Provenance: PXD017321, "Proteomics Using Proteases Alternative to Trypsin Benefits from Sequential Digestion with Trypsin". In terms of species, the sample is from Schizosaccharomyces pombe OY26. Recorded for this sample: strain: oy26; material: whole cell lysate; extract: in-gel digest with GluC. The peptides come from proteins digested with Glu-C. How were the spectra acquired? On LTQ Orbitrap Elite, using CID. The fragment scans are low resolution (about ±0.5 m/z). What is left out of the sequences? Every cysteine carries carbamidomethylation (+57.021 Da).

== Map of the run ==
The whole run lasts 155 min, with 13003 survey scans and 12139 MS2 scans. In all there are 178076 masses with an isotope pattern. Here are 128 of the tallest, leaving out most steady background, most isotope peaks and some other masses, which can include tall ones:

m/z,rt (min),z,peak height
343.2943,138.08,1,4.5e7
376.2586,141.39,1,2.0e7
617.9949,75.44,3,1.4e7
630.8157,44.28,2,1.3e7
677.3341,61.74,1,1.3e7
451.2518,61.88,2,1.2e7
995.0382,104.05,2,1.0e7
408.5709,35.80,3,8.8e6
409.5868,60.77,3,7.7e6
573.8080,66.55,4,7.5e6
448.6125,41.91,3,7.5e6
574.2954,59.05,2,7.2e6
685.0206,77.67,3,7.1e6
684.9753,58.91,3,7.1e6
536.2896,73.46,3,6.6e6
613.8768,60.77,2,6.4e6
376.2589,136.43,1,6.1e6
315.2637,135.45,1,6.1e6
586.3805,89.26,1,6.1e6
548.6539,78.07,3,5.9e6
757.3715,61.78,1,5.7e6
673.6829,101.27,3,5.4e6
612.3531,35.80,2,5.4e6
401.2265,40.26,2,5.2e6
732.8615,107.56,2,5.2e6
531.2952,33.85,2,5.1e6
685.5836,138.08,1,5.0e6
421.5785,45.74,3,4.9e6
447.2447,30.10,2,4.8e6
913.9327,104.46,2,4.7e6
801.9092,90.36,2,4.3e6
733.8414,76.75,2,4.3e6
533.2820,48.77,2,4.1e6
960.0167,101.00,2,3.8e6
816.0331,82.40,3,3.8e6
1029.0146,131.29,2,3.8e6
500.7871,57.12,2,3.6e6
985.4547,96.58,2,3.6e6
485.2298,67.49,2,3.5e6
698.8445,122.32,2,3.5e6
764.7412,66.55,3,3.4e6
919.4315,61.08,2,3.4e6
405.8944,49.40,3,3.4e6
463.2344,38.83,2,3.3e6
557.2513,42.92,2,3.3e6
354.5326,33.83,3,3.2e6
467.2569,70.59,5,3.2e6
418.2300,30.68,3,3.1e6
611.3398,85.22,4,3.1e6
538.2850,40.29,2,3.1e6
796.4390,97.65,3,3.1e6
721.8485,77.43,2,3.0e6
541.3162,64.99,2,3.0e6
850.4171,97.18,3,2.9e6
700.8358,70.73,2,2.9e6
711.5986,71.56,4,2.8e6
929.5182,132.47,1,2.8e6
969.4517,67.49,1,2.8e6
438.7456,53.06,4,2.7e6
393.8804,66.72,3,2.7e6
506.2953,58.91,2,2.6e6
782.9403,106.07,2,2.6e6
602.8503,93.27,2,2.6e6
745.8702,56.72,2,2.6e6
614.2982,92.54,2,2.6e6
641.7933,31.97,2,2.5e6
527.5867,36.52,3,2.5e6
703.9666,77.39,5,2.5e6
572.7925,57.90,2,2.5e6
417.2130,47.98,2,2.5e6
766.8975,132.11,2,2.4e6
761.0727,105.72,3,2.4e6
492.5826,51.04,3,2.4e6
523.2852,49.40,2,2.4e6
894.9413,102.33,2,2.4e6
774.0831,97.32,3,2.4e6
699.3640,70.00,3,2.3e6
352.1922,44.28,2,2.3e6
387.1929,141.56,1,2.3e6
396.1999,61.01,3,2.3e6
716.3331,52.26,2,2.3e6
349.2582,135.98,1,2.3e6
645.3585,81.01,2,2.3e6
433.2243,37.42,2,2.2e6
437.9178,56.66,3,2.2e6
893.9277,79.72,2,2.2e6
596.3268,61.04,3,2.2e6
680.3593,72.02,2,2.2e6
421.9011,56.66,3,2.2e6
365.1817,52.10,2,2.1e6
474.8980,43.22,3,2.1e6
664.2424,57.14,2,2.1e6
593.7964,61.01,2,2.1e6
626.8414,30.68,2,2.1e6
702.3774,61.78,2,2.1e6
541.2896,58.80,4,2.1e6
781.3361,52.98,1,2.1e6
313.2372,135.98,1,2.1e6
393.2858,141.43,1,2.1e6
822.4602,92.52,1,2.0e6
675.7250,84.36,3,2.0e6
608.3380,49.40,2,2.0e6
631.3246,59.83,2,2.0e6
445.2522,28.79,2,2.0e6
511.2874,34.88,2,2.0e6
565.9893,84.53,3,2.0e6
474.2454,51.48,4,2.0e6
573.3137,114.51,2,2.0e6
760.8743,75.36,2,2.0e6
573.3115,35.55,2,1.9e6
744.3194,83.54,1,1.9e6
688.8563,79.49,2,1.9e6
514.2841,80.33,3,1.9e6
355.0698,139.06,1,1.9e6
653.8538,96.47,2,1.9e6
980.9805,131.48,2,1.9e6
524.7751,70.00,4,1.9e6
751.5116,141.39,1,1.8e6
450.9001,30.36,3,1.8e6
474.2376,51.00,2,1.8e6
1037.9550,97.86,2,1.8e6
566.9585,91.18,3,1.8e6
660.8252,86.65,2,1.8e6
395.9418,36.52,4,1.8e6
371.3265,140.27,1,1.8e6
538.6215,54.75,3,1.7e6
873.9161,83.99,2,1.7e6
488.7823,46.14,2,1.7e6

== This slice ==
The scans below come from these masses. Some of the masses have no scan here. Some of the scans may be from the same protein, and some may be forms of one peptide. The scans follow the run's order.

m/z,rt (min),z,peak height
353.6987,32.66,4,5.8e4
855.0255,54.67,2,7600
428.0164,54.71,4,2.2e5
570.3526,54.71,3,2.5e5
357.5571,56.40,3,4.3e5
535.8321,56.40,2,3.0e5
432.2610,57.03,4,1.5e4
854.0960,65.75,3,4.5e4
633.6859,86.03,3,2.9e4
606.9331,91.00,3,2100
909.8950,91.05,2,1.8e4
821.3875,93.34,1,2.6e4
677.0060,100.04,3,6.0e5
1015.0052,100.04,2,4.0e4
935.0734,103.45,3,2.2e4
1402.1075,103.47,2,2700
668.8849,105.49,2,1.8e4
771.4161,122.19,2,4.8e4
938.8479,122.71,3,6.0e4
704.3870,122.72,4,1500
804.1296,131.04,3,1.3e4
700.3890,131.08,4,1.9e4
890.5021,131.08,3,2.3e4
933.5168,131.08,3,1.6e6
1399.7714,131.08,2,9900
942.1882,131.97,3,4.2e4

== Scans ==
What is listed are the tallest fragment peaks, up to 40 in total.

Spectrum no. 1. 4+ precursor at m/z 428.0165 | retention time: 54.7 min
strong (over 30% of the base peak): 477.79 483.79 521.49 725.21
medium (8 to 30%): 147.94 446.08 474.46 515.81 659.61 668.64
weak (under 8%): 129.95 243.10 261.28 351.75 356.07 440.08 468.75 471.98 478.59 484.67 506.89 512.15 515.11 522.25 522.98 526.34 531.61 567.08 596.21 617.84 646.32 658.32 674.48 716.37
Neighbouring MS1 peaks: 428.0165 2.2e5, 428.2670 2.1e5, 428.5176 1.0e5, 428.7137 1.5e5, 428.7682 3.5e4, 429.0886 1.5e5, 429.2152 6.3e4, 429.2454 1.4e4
Best hit: IVRKAITRPAQTILE (90%)
Marked peaks: y1 +E = 147.94 | y2 +L = 261.28 | b12++ = 668.64 | b12+++ = 446.08 | b13++ +I = 725.21 | b13+++ = 483.79 | b14+++ +L = 521.49 | y1-H2O = 129.95 | y3-H2O = 356.07 | b12-H2O++ = 659.61

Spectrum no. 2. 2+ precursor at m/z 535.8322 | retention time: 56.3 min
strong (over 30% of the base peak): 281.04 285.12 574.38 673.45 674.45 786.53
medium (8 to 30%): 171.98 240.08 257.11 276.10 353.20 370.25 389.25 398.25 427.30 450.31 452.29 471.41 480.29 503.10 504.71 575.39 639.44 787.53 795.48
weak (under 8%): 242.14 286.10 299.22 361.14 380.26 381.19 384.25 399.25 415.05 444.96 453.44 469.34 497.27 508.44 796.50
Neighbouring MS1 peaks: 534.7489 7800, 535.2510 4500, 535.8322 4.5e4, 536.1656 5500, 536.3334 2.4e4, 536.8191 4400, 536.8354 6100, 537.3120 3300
Best hit: GNLIVGKLKE (99%)
Marked peaks: y2 +KE = 276.10 | y3 +L = 389.25 | y5 +GK = 574.38 | y6 +V = 673.45 | y7 +I = 786.53 | y8++ +L = 450.31 | b2 +GN = 171.98 | b3 +L = 285.12 | b4 +I = 398.25 | b5 +V = 497.27 | b8 +GKL = 795.48 | b4-H2O = 380.26 | b4-NH3 = 381.19 | b5-NH3 = 480.29 | a3 = 257.11 | a4 = 370.25 | a5 = 469.34 | b4 isotope = 399.25 | y5 isotope = 575.39 | y6 isotope = 674.45 | y7 isotope = 787.53 | b8 isotope = 796.50

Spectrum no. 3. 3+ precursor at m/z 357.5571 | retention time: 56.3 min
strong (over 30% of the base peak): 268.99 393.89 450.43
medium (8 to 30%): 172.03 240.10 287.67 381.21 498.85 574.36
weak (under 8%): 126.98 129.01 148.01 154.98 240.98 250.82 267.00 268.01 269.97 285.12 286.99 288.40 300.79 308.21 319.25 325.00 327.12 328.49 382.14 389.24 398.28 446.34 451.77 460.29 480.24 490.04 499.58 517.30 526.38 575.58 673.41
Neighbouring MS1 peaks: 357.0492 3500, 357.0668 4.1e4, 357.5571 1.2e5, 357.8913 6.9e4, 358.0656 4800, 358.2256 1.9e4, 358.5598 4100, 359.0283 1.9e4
Same neutral mass as scan 2, at another charge and at about the same time. Shared peaks include that scan's b2, b3, y3, y5, y6 and y8++.
Best hit: GNLIVGKLKE (99%)
Marked peaks: y1 +E = 148.01 | y3 +LK = 389.24 | y4 +K = 517.30 | y5 +G = 574.36 | y5++ = 287.67 | y6 +V = 673.41 | y7++ +I = 393.89 | y8++ +L = 450.43 | b2 +GN = 172.03 | b3 +L = 285.12 | b4-NH3 = 381.21 | b5-NH3 = 480.24 | b5-H2O++ = 240.10 | b6-H2O++ = 268.99 | b4-NH3 isotope = 382.14

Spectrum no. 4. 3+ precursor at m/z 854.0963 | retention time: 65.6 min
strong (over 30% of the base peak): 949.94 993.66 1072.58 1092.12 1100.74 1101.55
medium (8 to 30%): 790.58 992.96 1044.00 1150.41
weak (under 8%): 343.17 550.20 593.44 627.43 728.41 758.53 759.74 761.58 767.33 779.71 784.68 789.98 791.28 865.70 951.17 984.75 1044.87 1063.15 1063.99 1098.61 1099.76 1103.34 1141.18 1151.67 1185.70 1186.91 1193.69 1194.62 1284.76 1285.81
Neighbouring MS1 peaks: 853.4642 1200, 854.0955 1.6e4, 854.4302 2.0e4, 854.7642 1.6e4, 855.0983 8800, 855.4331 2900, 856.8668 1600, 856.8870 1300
Best hit: SSSVGGTSPATASSVVSPNEPKLSGKE (90%)
Marked peaks: y7 = 758.53 | y10 +PNE = 1098.61 | y11 +S = 1185.70 | y11++ = 593.44 | y12 +V = 1284.76 | y15++ +SSV = 779.71 | y17++ +TA = 865.70 | y19++ +PA = 949.94 | y20++ +S = 992.96 | y21++ +T = 1044.00 | y23++ +GG = 1100.74 | y24++ +V = 1150.41 | y24+++ = 767.33 | y25++ +S = 1193.69 | y24-H2O++ = 1141.18 | b4-H2O = 343.17 | y10 isotope = 1099.76 | y12 isotope = 1285.81

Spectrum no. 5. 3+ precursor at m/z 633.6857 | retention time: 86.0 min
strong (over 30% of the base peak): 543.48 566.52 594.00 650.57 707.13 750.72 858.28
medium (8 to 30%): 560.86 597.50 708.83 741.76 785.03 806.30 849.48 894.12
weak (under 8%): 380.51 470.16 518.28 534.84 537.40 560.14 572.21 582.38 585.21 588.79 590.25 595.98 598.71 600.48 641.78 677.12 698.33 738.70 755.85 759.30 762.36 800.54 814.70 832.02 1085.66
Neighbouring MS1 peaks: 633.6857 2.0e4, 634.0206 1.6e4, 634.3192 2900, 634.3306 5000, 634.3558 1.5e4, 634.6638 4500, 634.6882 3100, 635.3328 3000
Best hit: LASQSILTPNDLKKLEE (99%)
Marked peaks: y4 = 518.28 | y6 +LK = 759.30 | y9 +PND = 1085.66 | y9++ = 543.48 | y10++ +T = 594.00 | y11++ +L = 650.57 | y12++ +I = 707.13 | y13++ +S = 750.72 | y15++ +SQ = 858.28 | b6 = 600.48 | b5-NH3 = 470.16 | b6-H2O = 582.38 | y13-H2O++ or y13-NH3++ = 741.76

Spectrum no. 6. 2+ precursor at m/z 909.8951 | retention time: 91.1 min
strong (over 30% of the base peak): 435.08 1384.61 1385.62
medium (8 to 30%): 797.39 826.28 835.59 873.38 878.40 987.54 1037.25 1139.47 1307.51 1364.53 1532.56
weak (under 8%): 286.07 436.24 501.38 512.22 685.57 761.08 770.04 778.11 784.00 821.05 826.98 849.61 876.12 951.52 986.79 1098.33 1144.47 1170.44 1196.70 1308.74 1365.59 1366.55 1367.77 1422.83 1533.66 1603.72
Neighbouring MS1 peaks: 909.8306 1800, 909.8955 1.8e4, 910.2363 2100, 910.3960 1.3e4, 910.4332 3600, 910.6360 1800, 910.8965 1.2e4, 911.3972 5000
Best hit: SKAPAGPPGMGGMGGMPGMM (99%)
Marked peaks: y4 = 435.08 | y14 = 1307.51 | y15 +G = 1364.53 | y17 +PA = 1532.56 | y18 +A = 1603.72 | b6 = 512.22 | b11 = 951.52 | b13 +GM = 1139.47 | b14 +G = 1196.70 | b16 +GM = 1384.61 | b18++ +PG = 770.04 | b19++ +M = 835.59 | b16-H2O = 1366.55 | b19-H2O++ = 826.28 | y4 isotope = 436.24 | y15 isotope = 1365.59 | b16 isotope = 1385.62 | y17 isotope = 1533.66

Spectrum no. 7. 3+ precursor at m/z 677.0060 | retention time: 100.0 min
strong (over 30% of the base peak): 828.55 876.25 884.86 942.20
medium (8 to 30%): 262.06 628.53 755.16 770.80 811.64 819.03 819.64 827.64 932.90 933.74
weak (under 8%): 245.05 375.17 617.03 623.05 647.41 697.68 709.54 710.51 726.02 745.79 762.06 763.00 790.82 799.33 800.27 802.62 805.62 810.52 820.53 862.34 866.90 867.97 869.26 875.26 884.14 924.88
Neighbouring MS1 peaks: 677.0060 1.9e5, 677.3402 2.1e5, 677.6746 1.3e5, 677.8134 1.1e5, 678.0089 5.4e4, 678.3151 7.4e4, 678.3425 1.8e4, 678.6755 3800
Best hit: FNIGYDIAKDRFVDLNE (99%)
Marked peaks: y13++ = 799.33 | b11++ = 647.41 | b13++ +FV = 770.80 | y2 or b2 = 262.06 | b14-H2O++ or y14-H2O++ = 819.03 | y14++ or b14++ = 827.64 | y15++ or b15++ = 884.86

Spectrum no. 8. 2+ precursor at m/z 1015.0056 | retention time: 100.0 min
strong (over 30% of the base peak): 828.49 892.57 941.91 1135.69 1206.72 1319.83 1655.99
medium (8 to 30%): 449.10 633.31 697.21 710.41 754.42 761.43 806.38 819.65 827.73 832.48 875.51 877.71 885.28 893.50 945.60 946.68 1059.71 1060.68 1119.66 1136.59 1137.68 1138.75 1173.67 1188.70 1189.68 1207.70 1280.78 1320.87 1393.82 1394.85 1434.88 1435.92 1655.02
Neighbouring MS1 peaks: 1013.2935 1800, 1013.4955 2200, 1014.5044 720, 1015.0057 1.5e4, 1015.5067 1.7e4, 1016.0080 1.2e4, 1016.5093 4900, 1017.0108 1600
Best hit: FNIGYDIAKDRFVDLNE (90%)
Marked peaks: y7 = 892.57 | y9 +KD = 1135.69 | y10 +A = 1206.72 | y11 +I = 1319.83 | y12 +D = 1434.88 | b6 = 710.41 | b10 = 1137.68 | y10-H2O = 1188.70 | y10-NH3 = 1189.68 | b7-NH3 = 806.38 | b10-H2O = 1119.66 | y7-NH3 or y15-H2O++ = 875.51 | y16++ or b16++ = 941.91 | y14 or b14 = 1655.02 | y7 isotope = 893.50 | y9 isotope = 1136.59 | b10 isotope = 1138.75 | y10 isotope = 1207.70 | y11 isotope = 1320.87 | y12 isotope = 1435.92

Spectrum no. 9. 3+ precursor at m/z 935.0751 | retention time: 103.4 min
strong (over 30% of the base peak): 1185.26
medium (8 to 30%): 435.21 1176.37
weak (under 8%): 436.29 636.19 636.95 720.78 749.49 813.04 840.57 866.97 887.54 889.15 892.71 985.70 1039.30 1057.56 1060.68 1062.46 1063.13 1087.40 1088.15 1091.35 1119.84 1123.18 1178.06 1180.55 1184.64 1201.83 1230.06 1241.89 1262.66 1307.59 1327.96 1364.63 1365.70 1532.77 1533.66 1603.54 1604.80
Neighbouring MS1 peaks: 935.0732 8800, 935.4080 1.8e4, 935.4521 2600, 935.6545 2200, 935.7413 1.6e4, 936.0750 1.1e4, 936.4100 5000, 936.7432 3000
Compared with scan 6, the neutral mass is about 984.43 Da heavier. The peaks in common include that scan's y4, y14, y15 and y17.
Best hit: CAIVDAPEESKAPAGPPGMGGMGGMPGMM (99%)
Marked peaks: y4 = 435.21 | y14 = 1307.59 | y15 +G = 1364.63 | y17 +PA = 1532.77 | y24++ = 1123.18 | y25++ +D = 1180.55 | y26++ +V = 1230.06 | b22++ = 1062.46 | b25++ +GGM = 1185.26 | b25-H2O++ = 1176.37 | y4 isotope = 436.29 | y15 isotope = 1365.70 | y17 isotope = 1533.66

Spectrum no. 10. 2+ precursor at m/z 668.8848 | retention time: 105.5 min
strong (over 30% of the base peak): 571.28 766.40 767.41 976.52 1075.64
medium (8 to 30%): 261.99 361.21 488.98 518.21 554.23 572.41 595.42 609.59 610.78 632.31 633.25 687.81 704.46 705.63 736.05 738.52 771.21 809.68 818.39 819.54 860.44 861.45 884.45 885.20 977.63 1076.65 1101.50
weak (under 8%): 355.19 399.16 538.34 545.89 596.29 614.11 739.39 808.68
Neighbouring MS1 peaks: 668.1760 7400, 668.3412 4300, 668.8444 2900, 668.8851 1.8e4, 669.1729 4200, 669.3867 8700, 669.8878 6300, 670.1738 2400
Best hit: LLHFGVVPIVNE (90%)
Marked peaks: y2 +NE = 261.99 | y3 +V = 361.21 | y5 +PI = 571.28 | b7 = 766.40 | b9 +PI = 976.52 | b9++ = 488.98 | b10 +V = 1075.64 | b10++ = 538.34 | b11++ +N = 595.42 | y5-NH3 = 554.23 | y5 isotope = 572.41 | b7 isotope = 767.41 | b9 isotope = 977.63 | b10 isotope = 1076.65

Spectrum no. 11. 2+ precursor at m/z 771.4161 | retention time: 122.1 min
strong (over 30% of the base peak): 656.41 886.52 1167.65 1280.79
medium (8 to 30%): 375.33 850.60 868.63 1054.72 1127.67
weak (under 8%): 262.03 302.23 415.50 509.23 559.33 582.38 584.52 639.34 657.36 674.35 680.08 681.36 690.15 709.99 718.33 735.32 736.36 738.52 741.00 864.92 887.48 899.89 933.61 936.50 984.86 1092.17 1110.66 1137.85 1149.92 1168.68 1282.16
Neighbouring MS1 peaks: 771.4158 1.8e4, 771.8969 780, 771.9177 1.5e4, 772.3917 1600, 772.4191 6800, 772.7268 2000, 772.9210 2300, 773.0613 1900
Best hit: MGLLPSTSVPAIINE (99%)
Marked peaks: y2 +NE = 262.03 | y3 +I = 375.33 | y5 +AI = 559.33 | y6 +P = 656.41 | y11 = 1127.67 | b3 +MGL = 302.23 | b9 = 886.52 | b11 +PA = 1054.72 | b12 +I = 1167.65 | b13 +I = 1280.79 | y6-NH3 = 639.34 | y7-NH3 = 738.52 | y11-NH3 = 1110.66 | b6-NH3 = 582.38 | b9-H2O = 868.63 | y6 isotope = 657.36 | b9 isotope = 887.48 | b12 isotope = 1168.68

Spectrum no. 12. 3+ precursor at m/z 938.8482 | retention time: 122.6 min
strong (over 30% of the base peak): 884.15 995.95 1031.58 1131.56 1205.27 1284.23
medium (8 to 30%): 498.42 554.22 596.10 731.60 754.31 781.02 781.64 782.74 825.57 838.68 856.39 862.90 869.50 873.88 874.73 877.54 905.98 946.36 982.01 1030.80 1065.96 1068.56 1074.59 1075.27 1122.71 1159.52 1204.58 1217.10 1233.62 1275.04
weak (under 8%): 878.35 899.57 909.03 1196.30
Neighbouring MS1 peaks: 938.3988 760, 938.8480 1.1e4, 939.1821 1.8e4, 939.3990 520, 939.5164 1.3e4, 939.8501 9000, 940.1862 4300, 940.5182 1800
Best hit: IGVLDPLKVVRTGLVDASGVASLM[+15.9949]GTTE (99%)
Marked peaks: y5 = 554.22 | y7 +SL = 754.31 | y8 +A = 825.57 | y11 +SGV = 1068.56 | y23++ = 1159.52 | y24++ +D = 1217.10 | b5 = 498.42 | b11++ = 596.10 | b14++ +TGL = 731.60 | b15++ +V = 781.02 | b16++ +D = 838.68 | b17++ +A = 873.88 | b19++ +SG = 946.36 | b20++ +V = 995.95 | b21++ +A = 1031.58 | b22++ +S = 1074.59 | b23++ +L = 1131.56 | b24++ +M[+15.9949] = 1204.58 | b25++ +G = 1233.62 | b26+++ +T = 856.39

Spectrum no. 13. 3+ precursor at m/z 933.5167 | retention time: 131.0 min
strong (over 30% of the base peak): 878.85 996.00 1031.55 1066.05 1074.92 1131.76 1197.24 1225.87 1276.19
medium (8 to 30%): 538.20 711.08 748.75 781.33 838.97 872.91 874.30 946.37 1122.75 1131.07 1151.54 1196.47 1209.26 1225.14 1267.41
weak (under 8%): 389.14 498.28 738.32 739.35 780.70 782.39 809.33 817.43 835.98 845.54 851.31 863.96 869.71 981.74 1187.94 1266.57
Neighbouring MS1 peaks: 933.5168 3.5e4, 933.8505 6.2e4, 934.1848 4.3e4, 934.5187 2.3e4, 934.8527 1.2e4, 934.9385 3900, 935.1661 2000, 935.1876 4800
Compared with scan 12, this peptide measures about 15.99 Da lighter. Recurring here: that scan's b15++, b16++, b17++, b19++, b20++, b21++, b22++ and b23++. Moved by the same mass, divided by the ion's charge: scan 12's b24++ to 1196.47, b25++ to 1225.14, y5 to 538.20, y7 to 738.32, y8 to 809.33.
Best hit: IGVLDPLKVVRTGLVDASGVASLMGTTE (90%)
Marked peaks: y5 = 538.20 | y7 +SL = 738.32 | y8 +A = 809.33 | y23++ = 1151.54 | b5 = 498.28 | b15++ = 781.33 | b16++ +D = 838.97 | b17++ +A = 874.30 | b19++ +SG = 946.37 | b20++ +V = 996.00 | b21++ +A = 1031.55 | b22++ +S = 1074.92 | b23++ +L = 1131.07 | b24++ +M = 1196.47 | b25++ +G = 1225.14 | b25+++ = 817.43 | b26++ +T = 1276.19 | y4-H2O = 389.14

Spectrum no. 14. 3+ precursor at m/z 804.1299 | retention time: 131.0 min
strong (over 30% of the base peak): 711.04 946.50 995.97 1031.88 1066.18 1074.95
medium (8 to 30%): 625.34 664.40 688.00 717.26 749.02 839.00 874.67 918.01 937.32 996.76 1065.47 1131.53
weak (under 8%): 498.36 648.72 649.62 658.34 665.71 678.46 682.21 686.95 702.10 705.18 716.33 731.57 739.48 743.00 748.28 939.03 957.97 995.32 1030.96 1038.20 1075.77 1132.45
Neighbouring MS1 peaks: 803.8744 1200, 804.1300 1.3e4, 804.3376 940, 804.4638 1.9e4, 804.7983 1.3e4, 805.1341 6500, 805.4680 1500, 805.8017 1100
Compared with scan 13, this peptide measures about 388.16 Da lighter. The peaks in common include scan 13's b5, b16++, b19++, b20++, b22++ and b23++. Shifted by that mass, divided by the ion's charge: scan 13's b25+++ to 688.00 (b21+++ here).
Best hit: IGVLDPLKVVRTGLVDASGVASLM (90%)
Marked peaks: y7 = 664.40 | b5 = 498.36 | b14++ = 731.57 | b16++ +VD = 839.00 | b18++ +AS = 918.01 | b19++ +G = 946.50 | b20++ +V = 995.97 | b21+++ +A = 688.00 | b22++ +S = 1074.95 | b23++ +L = 1131.53 | y8-H2O = 717.26 | b19-H2O++ = 937.32 | b22-H2O++ = 1065.47

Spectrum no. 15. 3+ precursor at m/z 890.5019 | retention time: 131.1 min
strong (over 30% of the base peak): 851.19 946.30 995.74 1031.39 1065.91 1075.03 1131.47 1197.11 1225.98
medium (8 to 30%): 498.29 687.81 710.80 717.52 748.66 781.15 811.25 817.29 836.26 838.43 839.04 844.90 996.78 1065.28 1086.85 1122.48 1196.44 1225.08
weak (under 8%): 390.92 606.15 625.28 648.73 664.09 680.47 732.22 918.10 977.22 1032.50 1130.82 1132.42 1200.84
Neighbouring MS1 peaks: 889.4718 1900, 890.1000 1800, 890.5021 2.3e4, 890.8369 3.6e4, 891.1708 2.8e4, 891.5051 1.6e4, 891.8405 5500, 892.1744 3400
Against scan 13, this peptide measures about 129.04 Da lighter. The two peak together, so the shorter may have broken off the longer in the ion source. Shared peaks include that scan's b15++, b19++, b20++, b21++, b22++, b23++, b25++ and b25+++. Moved by the same mass, divided by the ion's charge: scan 13's y23++ to 1086.85 (y22++ here).
Best hit: IGVLDPLKVVRTGLVDASGVASLMGTT (90%)
Marked peaks: y9 = 836.26 | y22++ = 1086.85 | y24++ +LD = 1200.84 | b5 = 498.29 | b15++ = 781.15 | b16++ +D = 838.43 | b19++ +ASG = 946.30 | b20++ +V = 995.74 | b20+++ = 664.09 | b21++ +A = 1031.39 | b21+++ = 687.81 | b22++ +S = 1075.03 | b23++ +L = 1131.47 | b24++ +M = 1197.11 | b25++ +G = 1225.08 | b25+++ = 817.29 | b26+++ +T = 851.19 | y4-H2O = 390.92 | b23-H2O++ or b23-NH3++ = 1122.48

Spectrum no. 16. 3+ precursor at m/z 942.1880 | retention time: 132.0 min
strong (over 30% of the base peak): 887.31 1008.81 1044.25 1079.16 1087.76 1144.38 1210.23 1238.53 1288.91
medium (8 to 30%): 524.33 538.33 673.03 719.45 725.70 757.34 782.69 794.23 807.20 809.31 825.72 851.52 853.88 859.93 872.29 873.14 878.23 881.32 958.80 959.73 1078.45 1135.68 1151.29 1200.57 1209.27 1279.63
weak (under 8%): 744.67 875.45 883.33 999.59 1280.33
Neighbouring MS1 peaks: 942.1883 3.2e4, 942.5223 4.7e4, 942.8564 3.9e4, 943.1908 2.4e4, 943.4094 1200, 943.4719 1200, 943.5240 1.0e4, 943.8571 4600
Best hit: [+26.0157]-IGVLDPLKVVRTGLVDASGVASLMGTTE (30%) or other (70%)
Marked peaks: y5 = 538.33 | y8 +ASL = 809.31 | y13 = 1238.53 | y18++ = 883.33 | y23++ = 1151.29 | b5 = 524.33 | b14++ = 744.67 | b15++ +V = 794.23 | b16++ +D = 851.52 | b17++ +A = 887.31 | b20++ +SGV = 1008.81 | b20+++ = 673.03 | b21++ +A = 1044.25 | b22++ +S = 1087.76 | b22+++ = 725.70 | b23++ +L = 1144.38 | b26++ +MGT = 1288.91 | b17-H2O++ = 878.23 | b20-H2O++ = 999.59

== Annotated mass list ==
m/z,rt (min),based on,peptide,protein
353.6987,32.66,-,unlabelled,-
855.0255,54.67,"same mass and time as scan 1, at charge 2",IVRKAITRPAQTILE,hsp60
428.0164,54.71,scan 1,IVRKAITRPAQTILE,hsp60
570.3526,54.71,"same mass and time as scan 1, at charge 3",IVRKAITRPAQTILE,hsp60
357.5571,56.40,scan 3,GNLIVGKLKE,hsp60
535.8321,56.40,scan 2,GNLIVGKLKE,hsp60
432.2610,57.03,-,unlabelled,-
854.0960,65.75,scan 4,SSSVGGTSPATASSVVSPNEPKLSGKE,tif224
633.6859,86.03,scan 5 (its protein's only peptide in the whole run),LASQSILTPNDLKKLEE,sda1 (rests on one peptide)
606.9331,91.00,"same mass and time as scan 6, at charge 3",SKAPAGPPGMGGMGGMPGMM,hsp60
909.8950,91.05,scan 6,SKAPAGPPGMGGMGGMPGMM,hsp60
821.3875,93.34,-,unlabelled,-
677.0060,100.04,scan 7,FNIGYDIAKDRFVDLNE,hsp60
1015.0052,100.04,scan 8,FNIGYDIAKDRFVDLNE,hsp60
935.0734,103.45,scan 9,CAIVDAPEESKAPAGPPGMGGMGGMPGMM,hsp60
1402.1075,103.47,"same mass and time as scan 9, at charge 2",CAIVDAPEESKAPAGPPGMGGMGGMPGMM,hsp60
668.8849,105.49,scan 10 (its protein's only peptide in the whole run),LLHFGVVPIVNE,SPAC17H9.13c (rests on one peptide)
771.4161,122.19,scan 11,MGLLPSTSVPAIINE,tif224
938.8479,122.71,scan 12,IGVLDPLKVVRTGLVDASGVASLM[+15.9949]GTTE,hsp60
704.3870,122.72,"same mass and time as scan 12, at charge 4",IGVLDPLKVVRTGLVDASGVASLM[+15.9949]GTTE,hsp60
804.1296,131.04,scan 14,IGVLDPLKVVRTGLVDASGVASLM,hsp60
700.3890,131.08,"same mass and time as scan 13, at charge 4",IGVLDPLKVVRTGLVDASGVASLMGTTE,hsp60
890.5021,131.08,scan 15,IGVLDPLKVVRTGLVDASGVASLMGTT,hsp60
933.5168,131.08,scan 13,IGVLDPLKVVRTGLVDASGVASLMGTTE,hsp60
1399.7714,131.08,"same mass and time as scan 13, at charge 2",IGVLDPLKVVRTGLVDASGVASLMGTTE,hsp60
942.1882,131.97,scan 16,[+26.0157]-IGVLDPLKVVRTGLVDASGVASLMGTTE (only a guess),"hsp60, if the peptide is right"

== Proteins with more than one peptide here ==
- Scans 1, 2, 3, 6, 7, 8, 9, 12, 13, 14 and 15: 8 peptides of Heat shock protein 60, mitochondrial (hsp60, Q09864). These scans cover residues 474-488, 494-503 and 509-582 of its 582 residues. Scan 16 may belong here too.
- Scans 4 and 11: 2 peptides of Translation initiation factor eIF2B subunit delta (tif224, Q09924). These scans cover residues 21-47 and 447-461 of its 467 residues.